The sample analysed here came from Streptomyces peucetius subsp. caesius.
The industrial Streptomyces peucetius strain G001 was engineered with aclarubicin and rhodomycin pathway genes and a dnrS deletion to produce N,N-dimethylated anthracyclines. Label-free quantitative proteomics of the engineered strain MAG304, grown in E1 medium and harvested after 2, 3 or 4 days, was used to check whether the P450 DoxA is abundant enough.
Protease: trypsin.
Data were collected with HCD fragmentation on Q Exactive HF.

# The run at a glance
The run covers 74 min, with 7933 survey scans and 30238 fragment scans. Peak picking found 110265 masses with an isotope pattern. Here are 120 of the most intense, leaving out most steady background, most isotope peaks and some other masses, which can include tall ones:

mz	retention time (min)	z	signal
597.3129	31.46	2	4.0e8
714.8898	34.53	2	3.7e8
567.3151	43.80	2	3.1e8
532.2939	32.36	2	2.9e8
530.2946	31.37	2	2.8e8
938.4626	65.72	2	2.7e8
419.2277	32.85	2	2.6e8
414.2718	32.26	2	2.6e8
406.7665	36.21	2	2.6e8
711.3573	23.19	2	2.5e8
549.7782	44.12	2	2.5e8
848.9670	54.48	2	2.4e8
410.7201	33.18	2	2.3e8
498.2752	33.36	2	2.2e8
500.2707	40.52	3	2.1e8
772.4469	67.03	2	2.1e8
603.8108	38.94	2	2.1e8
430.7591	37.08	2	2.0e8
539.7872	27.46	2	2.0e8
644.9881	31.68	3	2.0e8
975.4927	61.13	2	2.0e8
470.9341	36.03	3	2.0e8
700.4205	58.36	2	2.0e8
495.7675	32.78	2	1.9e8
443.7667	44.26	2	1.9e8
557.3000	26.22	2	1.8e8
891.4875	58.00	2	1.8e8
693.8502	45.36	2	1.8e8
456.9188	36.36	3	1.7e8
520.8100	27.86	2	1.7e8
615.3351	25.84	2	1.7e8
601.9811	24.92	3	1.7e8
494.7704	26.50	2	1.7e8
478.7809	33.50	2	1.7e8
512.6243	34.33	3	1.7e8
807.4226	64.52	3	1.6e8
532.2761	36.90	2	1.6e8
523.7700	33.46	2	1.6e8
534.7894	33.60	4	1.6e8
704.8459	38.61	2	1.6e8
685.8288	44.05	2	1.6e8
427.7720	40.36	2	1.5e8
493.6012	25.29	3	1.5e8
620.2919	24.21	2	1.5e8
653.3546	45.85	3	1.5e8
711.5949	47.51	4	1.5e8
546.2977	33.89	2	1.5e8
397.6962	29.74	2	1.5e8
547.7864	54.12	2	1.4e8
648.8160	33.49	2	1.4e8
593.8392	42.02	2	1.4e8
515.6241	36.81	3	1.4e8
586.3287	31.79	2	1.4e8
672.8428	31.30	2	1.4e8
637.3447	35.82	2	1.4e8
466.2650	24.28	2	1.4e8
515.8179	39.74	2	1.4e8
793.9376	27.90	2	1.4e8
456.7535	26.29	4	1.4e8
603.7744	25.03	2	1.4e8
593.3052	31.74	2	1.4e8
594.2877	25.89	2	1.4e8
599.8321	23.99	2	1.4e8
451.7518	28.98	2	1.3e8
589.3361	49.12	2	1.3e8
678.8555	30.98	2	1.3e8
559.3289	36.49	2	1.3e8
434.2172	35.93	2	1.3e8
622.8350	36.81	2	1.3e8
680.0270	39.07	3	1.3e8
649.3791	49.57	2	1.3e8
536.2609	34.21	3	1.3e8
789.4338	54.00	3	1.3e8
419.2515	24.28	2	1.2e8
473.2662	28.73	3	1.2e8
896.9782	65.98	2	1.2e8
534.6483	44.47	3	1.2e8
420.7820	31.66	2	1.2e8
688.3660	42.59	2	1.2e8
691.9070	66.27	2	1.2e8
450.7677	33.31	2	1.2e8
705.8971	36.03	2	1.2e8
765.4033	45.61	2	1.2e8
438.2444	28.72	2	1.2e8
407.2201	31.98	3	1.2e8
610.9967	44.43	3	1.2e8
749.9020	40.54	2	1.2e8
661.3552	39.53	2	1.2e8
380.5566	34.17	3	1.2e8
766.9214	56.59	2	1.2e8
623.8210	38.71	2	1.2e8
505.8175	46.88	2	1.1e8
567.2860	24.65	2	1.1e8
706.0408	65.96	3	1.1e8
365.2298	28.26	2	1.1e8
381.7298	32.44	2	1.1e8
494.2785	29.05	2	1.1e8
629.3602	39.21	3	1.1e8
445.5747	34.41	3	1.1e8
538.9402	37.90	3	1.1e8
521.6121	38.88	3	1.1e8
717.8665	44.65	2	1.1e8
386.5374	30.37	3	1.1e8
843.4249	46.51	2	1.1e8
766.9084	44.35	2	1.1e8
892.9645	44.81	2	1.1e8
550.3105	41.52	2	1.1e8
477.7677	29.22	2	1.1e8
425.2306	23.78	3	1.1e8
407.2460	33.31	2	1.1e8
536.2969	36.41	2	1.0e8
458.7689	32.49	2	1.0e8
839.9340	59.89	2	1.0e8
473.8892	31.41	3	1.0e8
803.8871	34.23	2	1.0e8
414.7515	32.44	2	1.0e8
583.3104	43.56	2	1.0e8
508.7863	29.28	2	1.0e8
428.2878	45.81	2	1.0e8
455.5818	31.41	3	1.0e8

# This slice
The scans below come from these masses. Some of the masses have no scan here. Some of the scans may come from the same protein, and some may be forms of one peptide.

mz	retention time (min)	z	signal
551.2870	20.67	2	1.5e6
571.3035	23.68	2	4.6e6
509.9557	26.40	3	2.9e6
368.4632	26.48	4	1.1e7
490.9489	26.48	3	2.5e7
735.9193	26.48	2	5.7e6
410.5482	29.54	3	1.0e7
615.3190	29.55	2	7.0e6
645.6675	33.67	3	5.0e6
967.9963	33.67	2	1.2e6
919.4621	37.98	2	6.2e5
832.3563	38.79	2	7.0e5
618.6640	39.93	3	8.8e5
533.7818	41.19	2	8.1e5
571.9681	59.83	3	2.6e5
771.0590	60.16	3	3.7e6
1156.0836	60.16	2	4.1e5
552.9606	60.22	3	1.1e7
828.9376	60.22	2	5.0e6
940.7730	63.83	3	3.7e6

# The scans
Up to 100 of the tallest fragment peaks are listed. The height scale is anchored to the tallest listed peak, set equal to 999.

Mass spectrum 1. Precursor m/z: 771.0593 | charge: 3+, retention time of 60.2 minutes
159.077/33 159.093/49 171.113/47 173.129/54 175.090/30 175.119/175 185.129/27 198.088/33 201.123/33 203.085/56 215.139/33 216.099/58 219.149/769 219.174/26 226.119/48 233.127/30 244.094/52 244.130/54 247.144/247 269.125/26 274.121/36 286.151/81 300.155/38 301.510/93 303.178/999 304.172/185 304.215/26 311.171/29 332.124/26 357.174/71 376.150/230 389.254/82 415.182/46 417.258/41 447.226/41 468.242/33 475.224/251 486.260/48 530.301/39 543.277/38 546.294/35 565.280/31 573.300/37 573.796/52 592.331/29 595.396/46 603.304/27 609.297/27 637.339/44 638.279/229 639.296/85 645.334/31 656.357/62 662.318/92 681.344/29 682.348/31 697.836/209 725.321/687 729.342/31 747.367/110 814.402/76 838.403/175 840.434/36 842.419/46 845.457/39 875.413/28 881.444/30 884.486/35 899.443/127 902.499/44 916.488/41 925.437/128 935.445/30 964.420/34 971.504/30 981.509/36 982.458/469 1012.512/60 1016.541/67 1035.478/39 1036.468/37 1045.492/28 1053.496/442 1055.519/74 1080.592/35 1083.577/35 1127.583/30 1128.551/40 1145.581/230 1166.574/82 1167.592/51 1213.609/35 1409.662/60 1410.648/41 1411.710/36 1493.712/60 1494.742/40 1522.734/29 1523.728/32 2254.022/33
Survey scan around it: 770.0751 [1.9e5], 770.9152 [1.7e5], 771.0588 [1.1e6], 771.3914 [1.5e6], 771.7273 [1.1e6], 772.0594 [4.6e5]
Candidates, best first:
1. FVGLEDKLNEIAGSLSYGDQR (prob. 99%)
Peak labels:
171.113	GL internal
173.129	SL-CO internal
175.119	y1
185.129	IA internal
198.088	AGS-H2O internal
201.123	SL internal
216.099	AGS internal
219.149	a2
244.094	NE internal
244.130	DK internal
247.144	b2
286.151	b3-H2O
300.155	GLE internal
303.178	y2
357.174	LNE internal
415.182	GLED internal
475.224	y4
546.294	b5
573.300	b10++
573.796	b10++ M+1
656.357	b12-H2O++
725.321	y6
838.403	y7
884.486	b8-H2O
902.499	b8
925.437	y8
982.458	y9
1016.541	b9
1035.478	y10-H2O
1036.468	y10-NH3
1053.496	y10
1127.583	b10-H2O
1128.551	b10-NH3
1145.581	b10
1166.574	y11
1409.662	y13
1522.734	y14
1523.728	y14 M+1

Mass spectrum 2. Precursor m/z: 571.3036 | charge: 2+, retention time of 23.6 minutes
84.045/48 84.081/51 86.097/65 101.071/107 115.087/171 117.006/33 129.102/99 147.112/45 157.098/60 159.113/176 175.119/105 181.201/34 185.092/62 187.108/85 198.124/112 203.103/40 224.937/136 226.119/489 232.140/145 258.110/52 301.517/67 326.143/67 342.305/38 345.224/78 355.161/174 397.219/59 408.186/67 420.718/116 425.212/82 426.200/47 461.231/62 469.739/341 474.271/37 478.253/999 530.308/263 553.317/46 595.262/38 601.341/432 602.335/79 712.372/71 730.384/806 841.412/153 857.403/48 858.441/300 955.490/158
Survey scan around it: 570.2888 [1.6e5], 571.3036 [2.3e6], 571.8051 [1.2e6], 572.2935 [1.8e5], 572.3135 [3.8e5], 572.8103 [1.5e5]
Candidates, best first:
1. VSPQEAGQIGR (prob. 99%)
Peak labels:
84.045	E-H2O immonium
86.097	L/I immonium
101.071	Q immonium
157.098	SP-CO internal
159.113	a2
175.119	y1
185.092	SP internal
187.108	b2
198.124	PQ-CO internal
226.119	PQ internal
232.140	y2
258.110	QE internal
345.224	y3
355.161	PQE internal
420.718	y8-H2O++
426.200	PQEA internal
469.739	y9-NH3++
478.253	y9++
530.308	y5
601.341	y6
712.372	y7-H2O
730.384	y7
841.412	y8-NH3
858.441	y8
955.490	y9

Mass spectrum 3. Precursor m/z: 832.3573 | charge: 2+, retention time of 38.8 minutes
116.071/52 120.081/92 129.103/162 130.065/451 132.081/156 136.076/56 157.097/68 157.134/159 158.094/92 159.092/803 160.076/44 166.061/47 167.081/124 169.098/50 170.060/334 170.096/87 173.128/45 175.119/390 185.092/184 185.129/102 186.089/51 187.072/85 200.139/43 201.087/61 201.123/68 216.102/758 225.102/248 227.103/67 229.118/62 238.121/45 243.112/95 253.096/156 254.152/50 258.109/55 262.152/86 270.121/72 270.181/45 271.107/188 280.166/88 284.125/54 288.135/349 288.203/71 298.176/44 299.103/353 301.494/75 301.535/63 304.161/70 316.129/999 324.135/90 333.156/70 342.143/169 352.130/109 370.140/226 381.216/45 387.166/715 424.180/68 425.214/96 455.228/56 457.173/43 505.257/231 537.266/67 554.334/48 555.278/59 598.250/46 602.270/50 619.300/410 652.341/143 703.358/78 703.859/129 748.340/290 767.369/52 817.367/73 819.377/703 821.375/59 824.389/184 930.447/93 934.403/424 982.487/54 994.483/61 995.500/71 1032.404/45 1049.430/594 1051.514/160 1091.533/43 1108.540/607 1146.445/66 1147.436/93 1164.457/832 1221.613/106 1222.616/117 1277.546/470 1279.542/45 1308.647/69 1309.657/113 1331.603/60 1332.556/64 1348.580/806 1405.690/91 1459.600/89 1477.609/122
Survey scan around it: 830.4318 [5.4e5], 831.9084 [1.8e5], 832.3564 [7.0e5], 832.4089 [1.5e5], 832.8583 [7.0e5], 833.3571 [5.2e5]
Candidates, best first:
1. WEALDDDAENGC[Carbamidomethyl]IR (prob. 99%)
Peak labels:
157.134	AL-CO internal
158.094	y1-NH3
159.092	W immonium
175.119	y1
185.129	AL internal
187.072	DA internal
201.087	EA internal
201.123	LD-CO internal
229.118	LD internal
288.135	a2
288.203	y2
316.129	b2
387.166	b3
505.257	y4
602.270	y5-NH3
619.300	y5
748.340	y6
819.377	y7
934.403	y8
1032.404	y9-NH3
1049.430	y9
1146.445	y10-H2O
1147.436	y10-NH3
1164.457	y10
1277.546	y11
1348.580	y12
1459.600	y13-H2O
1477.609	y13

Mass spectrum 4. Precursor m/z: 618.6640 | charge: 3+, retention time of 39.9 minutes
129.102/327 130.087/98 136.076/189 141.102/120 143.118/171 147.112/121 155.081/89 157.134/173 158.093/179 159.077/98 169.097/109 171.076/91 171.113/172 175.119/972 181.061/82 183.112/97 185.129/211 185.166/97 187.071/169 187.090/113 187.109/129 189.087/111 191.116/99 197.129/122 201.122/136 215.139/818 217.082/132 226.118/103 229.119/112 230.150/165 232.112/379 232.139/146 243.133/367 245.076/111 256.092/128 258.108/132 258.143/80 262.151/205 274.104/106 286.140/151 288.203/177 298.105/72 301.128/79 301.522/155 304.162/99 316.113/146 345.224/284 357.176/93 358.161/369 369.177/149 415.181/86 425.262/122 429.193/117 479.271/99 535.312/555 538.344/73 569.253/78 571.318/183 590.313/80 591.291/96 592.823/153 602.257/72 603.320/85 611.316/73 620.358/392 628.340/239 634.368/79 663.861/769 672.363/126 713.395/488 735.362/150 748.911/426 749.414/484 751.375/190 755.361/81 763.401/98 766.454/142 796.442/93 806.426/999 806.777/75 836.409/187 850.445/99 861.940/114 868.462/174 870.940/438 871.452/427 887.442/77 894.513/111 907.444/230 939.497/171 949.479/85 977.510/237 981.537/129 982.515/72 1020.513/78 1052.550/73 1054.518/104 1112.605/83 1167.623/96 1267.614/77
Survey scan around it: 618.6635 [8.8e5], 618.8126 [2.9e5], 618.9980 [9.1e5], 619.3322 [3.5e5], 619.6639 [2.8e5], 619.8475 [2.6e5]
Candidates, best first:
1. IEDAVAADLAGRTPEAVR (prob. 99%)
Peak labels:
143.118	AV-CO internal
157.134	LA-CO internal
158.093	y1-NH3
159.077	DA-CO internal
171.113	AV internal
175.119	y1
185.129	LA internal
187.071	DA internal
201.122	DL-CO internal
215.139	a2
217.082	ED-CO internal
229.119	DL internal
243.133	b2
245.076	ED internal
258.108	AAD internal
286.140	DAV internal
298.105	EDA-H2O internal
316.113	EDA internal
345.224	y3
357.176	DAVA internal
358.161	b3
415.181	EDAV internal
429.193	b4
535.312	y10++
571.318	y5
592.823	y11++
628.340	y12++
663.861	y13++
672.363	y6
713.395	y14++
748.911	y15++
749.414	y15++ M+1
806.426	y16++
861.940	y17-H2O++
868.462	y8-NH3
870.940	y17++
939.497	y9-NH3
1167.623	y11-NH3

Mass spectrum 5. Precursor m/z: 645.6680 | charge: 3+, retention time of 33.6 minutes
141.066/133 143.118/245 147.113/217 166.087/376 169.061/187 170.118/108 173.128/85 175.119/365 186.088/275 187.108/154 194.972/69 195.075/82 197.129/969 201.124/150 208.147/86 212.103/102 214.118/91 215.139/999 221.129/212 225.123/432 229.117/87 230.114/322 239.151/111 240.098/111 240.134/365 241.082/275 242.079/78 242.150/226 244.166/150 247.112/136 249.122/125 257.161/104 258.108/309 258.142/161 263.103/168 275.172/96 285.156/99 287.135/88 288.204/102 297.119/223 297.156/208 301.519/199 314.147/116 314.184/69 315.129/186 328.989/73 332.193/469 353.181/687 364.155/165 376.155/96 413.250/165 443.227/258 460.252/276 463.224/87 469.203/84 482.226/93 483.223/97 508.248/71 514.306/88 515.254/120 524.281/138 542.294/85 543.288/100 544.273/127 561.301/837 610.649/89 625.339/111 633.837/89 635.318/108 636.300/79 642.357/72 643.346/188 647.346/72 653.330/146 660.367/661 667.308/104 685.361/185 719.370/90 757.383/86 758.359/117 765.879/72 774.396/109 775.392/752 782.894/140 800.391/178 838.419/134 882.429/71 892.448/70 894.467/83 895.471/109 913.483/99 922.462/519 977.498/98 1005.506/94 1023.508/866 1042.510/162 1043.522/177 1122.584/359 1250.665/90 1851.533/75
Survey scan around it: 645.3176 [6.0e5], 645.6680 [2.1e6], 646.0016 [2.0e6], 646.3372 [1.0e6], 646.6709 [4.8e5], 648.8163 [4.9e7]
Candidates, best first:
1. ELQEGQKVTFDVTQGQK (prob. 98%)
Peak labels:
147.113	y1
173.128	VT-CO internal
186.088	GQ internal
201.124	VT internal
212.103	TQ-H2O internal
215.139	a2
221.129	TF-CO internal
225.123	b2-H2O
230.114	TQ internal
240.098	QE-H2O internal
242.150	LQ internal
249.122	TF internal
257.161	y2-H2O
258.108	QE internal
258.142	y2-NH3
263.103	FD internal
275.172	y2
287.135	TQG internal
297.119	QEG-H2O internal
314.147	QGQ internal
314.184	y3-H2O
315.129	QEG internal
332.193	y3
353.181	b3-H2O
413.250	GQKV internal
443.227	y4-NH3
460.252	y4
482.226	b4-H2O
543.288	y5-H2O
544.273	y5-NH3
561.301	y5
642.357	y6-H2O
643.346	y6-NH3
660.367	y6
667.308	b6-H2O
757.383	y7-H2O
758.359	y7-NH3
774.396	y14-NH3++
775.392	y7
782.894	y14++
838.419	y15-NH3++
894.467	b8-H2O
922.462	y8
1005.506	y9-H2O
1023.508	y9
1122.584	y10
1250.665	y11

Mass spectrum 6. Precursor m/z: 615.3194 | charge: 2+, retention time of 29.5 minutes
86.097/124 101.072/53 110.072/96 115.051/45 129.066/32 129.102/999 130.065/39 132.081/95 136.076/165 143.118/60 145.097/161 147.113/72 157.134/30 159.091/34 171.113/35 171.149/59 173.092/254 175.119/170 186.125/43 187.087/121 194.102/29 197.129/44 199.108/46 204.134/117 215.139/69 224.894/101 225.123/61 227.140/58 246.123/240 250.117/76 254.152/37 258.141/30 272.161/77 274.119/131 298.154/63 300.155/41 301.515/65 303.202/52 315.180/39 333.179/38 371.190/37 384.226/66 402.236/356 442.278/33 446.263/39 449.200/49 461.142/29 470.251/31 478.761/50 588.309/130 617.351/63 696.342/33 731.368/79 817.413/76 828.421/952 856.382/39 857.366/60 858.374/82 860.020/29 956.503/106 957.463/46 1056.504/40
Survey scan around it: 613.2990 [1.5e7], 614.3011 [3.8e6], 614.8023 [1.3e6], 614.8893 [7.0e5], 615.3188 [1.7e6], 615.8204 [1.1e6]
Candidates, best first:
1. SWKPDAQLER (prob. 90%)
Peak labels:
86.097	L/I immonium
101.072	Q immonium
159.091	W immonium
175.119	y1
246.123	a2
274.119	b2
371.190	QLE internal
470.251	y8-NH3++
478.761	y8++
731.368	y6
828.421	y7

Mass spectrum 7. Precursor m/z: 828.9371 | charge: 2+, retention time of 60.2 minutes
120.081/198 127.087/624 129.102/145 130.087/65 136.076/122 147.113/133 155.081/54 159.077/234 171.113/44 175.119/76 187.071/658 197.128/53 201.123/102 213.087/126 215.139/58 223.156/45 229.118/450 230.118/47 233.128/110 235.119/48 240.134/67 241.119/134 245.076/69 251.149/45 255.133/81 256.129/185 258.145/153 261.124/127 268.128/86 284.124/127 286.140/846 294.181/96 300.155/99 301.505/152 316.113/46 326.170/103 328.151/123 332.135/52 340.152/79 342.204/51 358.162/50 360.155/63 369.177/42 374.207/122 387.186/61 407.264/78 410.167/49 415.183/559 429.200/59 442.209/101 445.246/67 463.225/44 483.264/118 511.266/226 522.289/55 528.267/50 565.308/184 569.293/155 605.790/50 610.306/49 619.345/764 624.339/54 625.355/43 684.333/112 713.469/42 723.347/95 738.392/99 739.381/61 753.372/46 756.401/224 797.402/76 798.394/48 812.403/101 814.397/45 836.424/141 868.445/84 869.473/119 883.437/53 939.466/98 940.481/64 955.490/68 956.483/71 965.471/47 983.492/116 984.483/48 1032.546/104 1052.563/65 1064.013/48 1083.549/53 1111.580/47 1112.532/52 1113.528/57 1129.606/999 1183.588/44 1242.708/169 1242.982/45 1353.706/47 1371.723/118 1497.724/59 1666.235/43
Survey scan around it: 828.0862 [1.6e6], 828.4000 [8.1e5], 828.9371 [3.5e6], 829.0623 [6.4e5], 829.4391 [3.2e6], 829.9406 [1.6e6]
Candidates, best first:
1. DAVELPYLHPDLFK (prob. 99%)
Peak labels:
120.081	F immonium
129.102	y1-H2O
130.087	y1-NH3
136.076	Y immonium
147.113	y1
159.077	a2
171.113	AV internal
187.071	b2
201.123	VE-CO internal
213.087	PD internal
223.156	LH-CO internal
229.118	VE internal
233.128	PY-CO internal
235.119	HP internal
251.149	LH internal
258.145	a3
261.124	PY internal
268.128	b3-H2O
286.140	b3
294.181	y2
300.155	AVE internal
326.170	PDL internal
342.204	VEL internal
374.207	LPY internal
387.186	a4
407.264	y3
415.183	b4
511.266	PYLH internal
522.289	y4
528.267	b5
565.308	y9++
619.345	y5
723.347	PYLHPD internal
738.392	y6-H2O
739.381	y6-NH3
756.401	y6
1032.546	y8
1111.580	y9-H2O
1129.606	y9
1353.706	y11-H2O
1371.723	y11

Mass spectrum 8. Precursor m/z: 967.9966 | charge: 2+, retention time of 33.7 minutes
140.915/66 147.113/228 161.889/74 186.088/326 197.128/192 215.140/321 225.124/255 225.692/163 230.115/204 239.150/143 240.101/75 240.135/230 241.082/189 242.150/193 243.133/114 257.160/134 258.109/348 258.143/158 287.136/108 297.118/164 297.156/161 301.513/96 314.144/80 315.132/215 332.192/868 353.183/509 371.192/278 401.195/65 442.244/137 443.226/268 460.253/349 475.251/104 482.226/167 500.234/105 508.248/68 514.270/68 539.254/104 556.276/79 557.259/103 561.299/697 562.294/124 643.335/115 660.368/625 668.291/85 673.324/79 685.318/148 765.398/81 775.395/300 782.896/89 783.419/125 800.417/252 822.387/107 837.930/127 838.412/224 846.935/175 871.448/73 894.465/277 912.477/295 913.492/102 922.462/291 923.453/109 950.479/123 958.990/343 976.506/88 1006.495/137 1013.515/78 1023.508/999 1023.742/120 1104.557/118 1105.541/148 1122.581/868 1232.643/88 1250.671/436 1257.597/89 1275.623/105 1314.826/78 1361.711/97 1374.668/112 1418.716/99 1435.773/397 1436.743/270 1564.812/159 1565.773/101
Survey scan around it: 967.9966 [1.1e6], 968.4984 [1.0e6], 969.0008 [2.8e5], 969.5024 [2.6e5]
Same neutral mass as scan 5, in a different charge state and at about the same time. Shared peaks include scan 5's y5, y6, y7, y8, y9, y10, y11 and y14++.
Candidates, best first:
1. ELQEGQKVTFDVTQGQK (prob. 99%)
Peak labels:
147.113	y1
186.088	GQ internal
215.140	a2
225.124	b2-H2O
230.115	TQ internal
242.150	LQ internal
243.133	b2
257.160	y2-H2O
258.109	QE internal
258.143	y2-NH3
287.136	TQG internal
297.118	QEG-H2O internal
314.144	QGQ internal
315.132	QEG internal
332.192	y3
353.183	b3-H2O
371.192	b3
442.244	y4-H2O
443.226	y4-NH3
460.253	y4
482.226	b4-H2O
500.234	b4
557.259	b5
561.299	y5
643.335	y6-NH3
660.368	y6
668.291	b6-NH3
685.318	b6
775.395	y7
782.896	y14++
822.387	b15-NH3++
837.930	y15-H2O++
838.412	y15-NH3++
846.935	y15++
894.465	b8-H2O
912.477	b8
922.462	y8
958.990	prec-H2O++
1006.495	y9-NH3
1013.515	b9
1023.508	y9
1104.557	y10-H2O
1105.541	y10-NH3
1122.581	y10
1250.671	y11
1257.597	b11-H2O
1275.623	b11
1361.711	y12-NH3
1418.716	y13-NH3
1435.773	y13
1564.812	y14

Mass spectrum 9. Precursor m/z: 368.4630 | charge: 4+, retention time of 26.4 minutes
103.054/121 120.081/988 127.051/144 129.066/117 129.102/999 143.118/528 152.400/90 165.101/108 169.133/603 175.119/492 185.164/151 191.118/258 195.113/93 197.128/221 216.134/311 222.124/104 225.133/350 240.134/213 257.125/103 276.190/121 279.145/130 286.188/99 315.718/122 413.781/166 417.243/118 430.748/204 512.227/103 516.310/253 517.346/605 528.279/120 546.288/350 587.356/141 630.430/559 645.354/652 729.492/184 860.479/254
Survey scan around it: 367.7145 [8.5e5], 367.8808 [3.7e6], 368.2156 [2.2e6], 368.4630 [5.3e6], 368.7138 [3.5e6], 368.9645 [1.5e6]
Candidates, best first:
1. EKTGNDPVITLKR (prob. 99%)
Peak labels:
175.119	y1
240.134	b2-H2O
276.190	y7+++
286.188	y2-NH3
315.718	y5++
413.781	y7++
517.346	y4
528.279	b10++
630.430	y5
729.492	y6
Likely co-fragmented peptide: AGISKVEIER (3+), giving b2 129.066, y3 417.243, y4 546.288, y5 645.354, y7 860.479

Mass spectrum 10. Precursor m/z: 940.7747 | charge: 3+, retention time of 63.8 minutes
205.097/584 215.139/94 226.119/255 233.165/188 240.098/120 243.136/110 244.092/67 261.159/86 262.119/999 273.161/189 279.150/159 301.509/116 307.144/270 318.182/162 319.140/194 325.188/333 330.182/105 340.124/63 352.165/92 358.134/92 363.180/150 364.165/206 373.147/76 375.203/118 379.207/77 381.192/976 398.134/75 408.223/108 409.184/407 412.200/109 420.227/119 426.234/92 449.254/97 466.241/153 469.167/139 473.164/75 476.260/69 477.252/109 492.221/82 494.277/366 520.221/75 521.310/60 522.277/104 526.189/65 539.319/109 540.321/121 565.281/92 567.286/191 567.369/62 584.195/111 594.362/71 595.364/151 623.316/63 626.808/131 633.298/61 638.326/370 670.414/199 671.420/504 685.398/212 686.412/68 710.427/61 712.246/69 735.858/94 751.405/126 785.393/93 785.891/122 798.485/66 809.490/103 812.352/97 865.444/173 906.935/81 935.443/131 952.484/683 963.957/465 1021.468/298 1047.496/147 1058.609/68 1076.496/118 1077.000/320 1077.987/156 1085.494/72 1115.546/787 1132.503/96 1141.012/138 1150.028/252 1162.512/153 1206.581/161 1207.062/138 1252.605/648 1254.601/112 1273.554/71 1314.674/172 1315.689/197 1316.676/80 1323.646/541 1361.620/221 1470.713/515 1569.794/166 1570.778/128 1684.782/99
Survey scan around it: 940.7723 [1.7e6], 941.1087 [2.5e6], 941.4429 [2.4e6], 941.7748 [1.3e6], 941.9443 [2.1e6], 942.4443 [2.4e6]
Candidates, best first:
1. GFGFIEQDGGGADVFAHYSNIATSGFR (prob. 99%)
Peak labels:
205.097	b2
215.139	IE-CO internal
233.165	FI-CO internal
243.136	IE internal
244.092	QD internal
261.159	FI internal
262.119	b3
318.182	GFI internal
352.165	FGF internal
358.134	QDGG internal
379.207	y3
381.192	a4
409.184	b4
466.241	y4
494.277	a5
522.277	b5
567.286	y5
626.808	y11++
633.298	b6-H2O
638.326	y6
735.858	y13++
751.405	y7
785.393	y14++
785.891	y14++ M+1
865.444	y8
906.935	y17++
935.443	y18++
952.484	y9
963.957	y19++
1021.468	y20++
1076.496	y21-H2O++
1077.000	y21-NH3++
1085.494	y21++
1115.546	y10
1141.012	y22-H2O++
1150.028	y22++
1206.581	y23++
1252.605	y11
1323.646	y12
1470.713	y13
1569.794	y14
1684.782	y15

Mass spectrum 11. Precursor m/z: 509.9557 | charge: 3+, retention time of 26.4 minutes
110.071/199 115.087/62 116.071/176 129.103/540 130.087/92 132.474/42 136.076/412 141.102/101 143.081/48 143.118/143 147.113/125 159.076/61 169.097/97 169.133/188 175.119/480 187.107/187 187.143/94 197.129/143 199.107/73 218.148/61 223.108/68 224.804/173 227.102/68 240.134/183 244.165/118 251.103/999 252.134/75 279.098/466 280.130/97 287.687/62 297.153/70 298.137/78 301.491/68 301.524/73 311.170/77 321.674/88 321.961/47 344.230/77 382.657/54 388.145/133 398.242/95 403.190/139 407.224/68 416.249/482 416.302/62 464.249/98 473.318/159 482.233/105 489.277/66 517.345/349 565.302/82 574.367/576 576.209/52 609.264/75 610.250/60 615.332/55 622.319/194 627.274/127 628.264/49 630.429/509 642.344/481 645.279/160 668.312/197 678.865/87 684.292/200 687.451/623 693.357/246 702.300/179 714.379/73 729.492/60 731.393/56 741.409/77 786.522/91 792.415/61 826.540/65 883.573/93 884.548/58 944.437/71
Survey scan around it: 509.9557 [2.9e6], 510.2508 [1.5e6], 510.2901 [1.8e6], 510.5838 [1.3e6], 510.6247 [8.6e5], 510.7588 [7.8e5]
Relative to scan 9, this peptide measures about 57.02 Da heavier. The peaks in common include scan 9's y1. Moved by the same mass, divided by the ion's charge: scan 9's y4 to 574.367, y5 to 687.451, y5++ to 344.230, y6 to 786.522.
Candidates, best first:
1. EKTGNDPVITLK[Carbamidomethyl]R (prob. 70%)
Peak labels:
175.119	y1
240.134	b2-H2O
287.687	y4++
344.230	y5++
388.145	TGND internal
473.318	y3
574.367	y4
627.274	b6-H2O
628.264	b6-NH3
645.279	b6
687.451	y5
786.522	y6
883.573	y7

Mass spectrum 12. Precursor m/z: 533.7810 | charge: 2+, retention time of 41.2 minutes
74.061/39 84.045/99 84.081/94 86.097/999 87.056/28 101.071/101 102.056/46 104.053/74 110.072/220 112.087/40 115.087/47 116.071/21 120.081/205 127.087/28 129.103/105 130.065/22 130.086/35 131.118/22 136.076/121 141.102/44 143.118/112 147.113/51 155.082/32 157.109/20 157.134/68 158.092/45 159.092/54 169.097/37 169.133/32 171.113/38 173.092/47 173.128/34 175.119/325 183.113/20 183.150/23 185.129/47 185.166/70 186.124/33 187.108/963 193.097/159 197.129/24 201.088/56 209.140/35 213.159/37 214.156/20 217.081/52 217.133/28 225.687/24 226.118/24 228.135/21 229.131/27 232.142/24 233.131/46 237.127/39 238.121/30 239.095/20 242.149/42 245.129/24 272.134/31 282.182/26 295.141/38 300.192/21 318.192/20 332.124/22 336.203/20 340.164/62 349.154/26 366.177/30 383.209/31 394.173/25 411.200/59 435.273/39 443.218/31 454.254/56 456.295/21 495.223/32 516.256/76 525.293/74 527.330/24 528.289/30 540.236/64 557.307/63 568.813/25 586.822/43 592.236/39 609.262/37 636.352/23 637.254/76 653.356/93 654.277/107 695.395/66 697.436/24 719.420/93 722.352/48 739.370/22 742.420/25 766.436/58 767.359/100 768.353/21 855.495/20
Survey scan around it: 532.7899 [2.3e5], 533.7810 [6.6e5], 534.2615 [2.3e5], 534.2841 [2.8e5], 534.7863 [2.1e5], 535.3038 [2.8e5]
Candidates, best first:
1. [Carbamidomethyl]-GPQAENILPA (prob. 70%)
Peak labels:
84.045	E-H2O immonium
86.097	L/I immonium
87.056	a1
101.071	Q immonium
102.056	E immonium
169.097	y2-H2O
187.108	y2
282.182	y3-H2O
300.192	y3
340.164	b3
394.173	b4-NH3
411.200	b4
540.236	b5
637.254	b6-NH3
654.277	b6
739.370	a7
767.359	b7

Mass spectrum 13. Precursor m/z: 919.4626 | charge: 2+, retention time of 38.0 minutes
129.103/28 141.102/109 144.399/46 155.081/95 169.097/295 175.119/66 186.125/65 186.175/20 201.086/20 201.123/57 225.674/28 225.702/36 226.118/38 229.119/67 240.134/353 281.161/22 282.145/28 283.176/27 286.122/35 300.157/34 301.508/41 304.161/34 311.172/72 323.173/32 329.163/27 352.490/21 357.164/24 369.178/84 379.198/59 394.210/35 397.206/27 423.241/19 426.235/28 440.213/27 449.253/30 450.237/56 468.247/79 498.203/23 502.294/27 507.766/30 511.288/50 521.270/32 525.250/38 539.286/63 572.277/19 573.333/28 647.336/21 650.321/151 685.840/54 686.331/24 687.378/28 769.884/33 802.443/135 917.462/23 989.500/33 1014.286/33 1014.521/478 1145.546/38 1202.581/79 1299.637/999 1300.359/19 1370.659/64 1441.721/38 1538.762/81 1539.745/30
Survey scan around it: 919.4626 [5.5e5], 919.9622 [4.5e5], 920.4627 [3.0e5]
Candidates, best first:
1. EVAPAAPGMPDQTAVVER (prob. 99%)
Peak labels:
141.102	AP-CO internal
155.081	PG internal
169.097	AP internal
175.119	y1
201.123	a2
226.118	APG internal
229.119	b2
240.134	APA internal
282.145	b3-H2O
286.122	PGM internal
300.157	b3
304.161	y2
311.172	APAA internal
379.198	b4-H2O
394.210	PAAPG internal
397.206	b4
450.237	b5-H2O
468.247	b5
498.203	PGMPD internal
502.294	y4
507.766	y9++
511.288	a6
521.270	b6-H2O
525.250	PAAPGM internal
539.286	b6
573.333	y5
650.321	y12++
685.840	y13++
769.884	y15++
802.443	y7
917.462	y8
1014.521	y9
1145.546	y10
1202.581	y11
1299.637	y12
1370.659	y13
1441.721	y14
1538.762	y15

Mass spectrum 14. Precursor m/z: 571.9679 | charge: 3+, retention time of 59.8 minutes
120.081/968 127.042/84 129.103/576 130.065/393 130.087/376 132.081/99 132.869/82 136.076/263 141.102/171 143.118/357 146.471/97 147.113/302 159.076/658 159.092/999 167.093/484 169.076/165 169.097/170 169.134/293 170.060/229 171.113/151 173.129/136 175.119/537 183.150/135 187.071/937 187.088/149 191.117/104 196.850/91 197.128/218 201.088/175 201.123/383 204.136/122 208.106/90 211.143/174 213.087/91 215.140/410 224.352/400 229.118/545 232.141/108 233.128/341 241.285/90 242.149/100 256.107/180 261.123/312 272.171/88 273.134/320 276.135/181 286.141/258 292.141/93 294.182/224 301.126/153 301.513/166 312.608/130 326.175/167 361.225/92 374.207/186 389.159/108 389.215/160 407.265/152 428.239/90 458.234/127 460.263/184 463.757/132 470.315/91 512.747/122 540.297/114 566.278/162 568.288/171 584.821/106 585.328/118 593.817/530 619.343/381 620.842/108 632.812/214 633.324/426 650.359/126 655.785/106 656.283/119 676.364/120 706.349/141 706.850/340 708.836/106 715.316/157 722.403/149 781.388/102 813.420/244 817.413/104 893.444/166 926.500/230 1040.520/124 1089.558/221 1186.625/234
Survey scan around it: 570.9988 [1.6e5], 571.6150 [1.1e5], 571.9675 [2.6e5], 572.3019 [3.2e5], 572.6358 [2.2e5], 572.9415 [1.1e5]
Against scan 7, the neutral mass is about 57.02 Da heavier. Shared peaks include that scan's b2, b3, y1, y2, y3 and y5. Moved by the same mass, divided by the ion's charge: that scan's y6 to 813.420, y8 to 1089.558, y9 to 1186.625, y9++ to 593.817.
Candidates, best first:
1. DAVELPYLH[Carbamidomethyl]PDLFK (prob. 70%)
Peak labels:
120.081	F immonium
129.103	y1-H2O
130.087	y1-NH3
136.076	Y immonium
147.113	y1
159.076	a2
187.071	b2
204.136	y3++
286.141	b3
294.182	y2
374.207	LPY internal
407.265	y3
463.757	y7++
568.288	PYLH[Carbamidomethyl] internal
584.821	y9-H2O++
585.328	y9-H2O++ M+1
593.817	y9++
619.343	y5
650.359	y10++
813.420	y6
926.500	y7
1089.558	y8
1186.625	y9

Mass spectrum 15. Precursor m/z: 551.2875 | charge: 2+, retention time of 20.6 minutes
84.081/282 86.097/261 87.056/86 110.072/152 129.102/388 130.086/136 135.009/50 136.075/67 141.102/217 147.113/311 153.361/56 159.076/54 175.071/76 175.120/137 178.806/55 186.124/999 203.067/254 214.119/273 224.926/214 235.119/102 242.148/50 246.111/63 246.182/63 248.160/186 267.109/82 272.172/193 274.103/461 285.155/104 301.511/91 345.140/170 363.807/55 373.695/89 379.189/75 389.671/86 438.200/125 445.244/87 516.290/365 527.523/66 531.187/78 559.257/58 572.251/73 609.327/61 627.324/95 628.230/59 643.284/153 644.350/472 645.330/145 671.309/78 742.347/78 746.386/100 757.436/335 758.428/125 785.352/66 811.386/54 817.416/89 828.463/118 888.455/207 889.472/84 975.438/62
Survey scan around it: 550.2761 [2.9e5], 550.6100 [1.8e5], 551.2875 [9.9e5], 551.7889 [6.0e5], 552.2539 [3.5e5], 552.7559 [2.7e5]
Candidates, best first:
1. SDAALQAQAAR (prob. 99%)
Peak labels:
86.097	L/I immonium
175.071	a2
175.120	y1
203.067	b2
246.111	a3
274.103	b3
345.140	b4
445.244	y4
516.290	y5
627.324	y6-NH3
644.350	y6
757.436	y7
828.463	y8

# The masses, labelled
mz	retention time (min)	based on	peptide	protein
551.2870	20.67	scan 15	SDAALQAQAAR	-
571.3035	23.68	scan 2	VSPQEAGQIGR	-
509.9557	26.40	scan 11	EKTGNDPVITLK[Carbamidomethyl]R (uncertain)	-
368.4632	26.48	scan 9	EKTGNDPVITLKR	-
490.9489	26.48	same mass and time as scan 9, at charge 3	EKTGNDPVITLKR	-
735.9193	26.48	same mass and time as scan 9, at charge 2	EKTGNDPVITLKR	-
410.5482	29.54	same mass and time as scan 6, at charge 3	SWKPDAQLER	-
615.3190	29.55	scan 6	SWKPDAQLER	-
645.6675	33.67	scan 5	ELQEGQKVTFDVTQGQK	Cold-shock protein (A0ABY6I3K5)
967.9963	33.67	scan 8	ELQEGQKVTFDVTQGQK	Cold-shock protein (A0ABY6I3K5)
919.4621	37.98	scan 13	EVAPAAPGMPDQTAVVER	-
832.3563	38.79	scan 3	WEALDDDAENGC[Carbamidomethyl]IR	-
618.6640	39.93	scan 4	IEDAVAADLAGRTPEAVR	-
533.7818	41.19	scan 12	[Carbamidomethyl]-GPQAENILPA (uncertain)	Cold-shock protein (A0ABY6I3K5), if the peptide is right
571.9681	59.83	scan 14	DAVELPYLH[Carbamidomethyl]PDLFK (uncertain)	-
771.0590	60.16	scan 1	FVGLEDKLNEIAGSLSYGDQR	-
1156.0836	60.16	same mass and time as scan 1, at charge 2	FVGLEDKLNEIAGSLSYGDQR	-
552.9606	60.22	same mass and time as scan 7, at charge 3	DAVELPYLHPDLFK	-
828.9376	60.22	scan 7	DAVELPYLHPDLFK	-
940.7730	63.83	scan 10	GFGFIEQDGGGADVFAHYSNIATSGFR	Cold-shock protein (A0ABY6I3K5)

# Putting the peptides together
- Scans 5, 8 and 10: 2 peptides of Cold-shock protein (OGH68_08765, A0ABY6I3K5). These scans cover residues 14-57 of its 67 residues. Scan 12 may belong here too.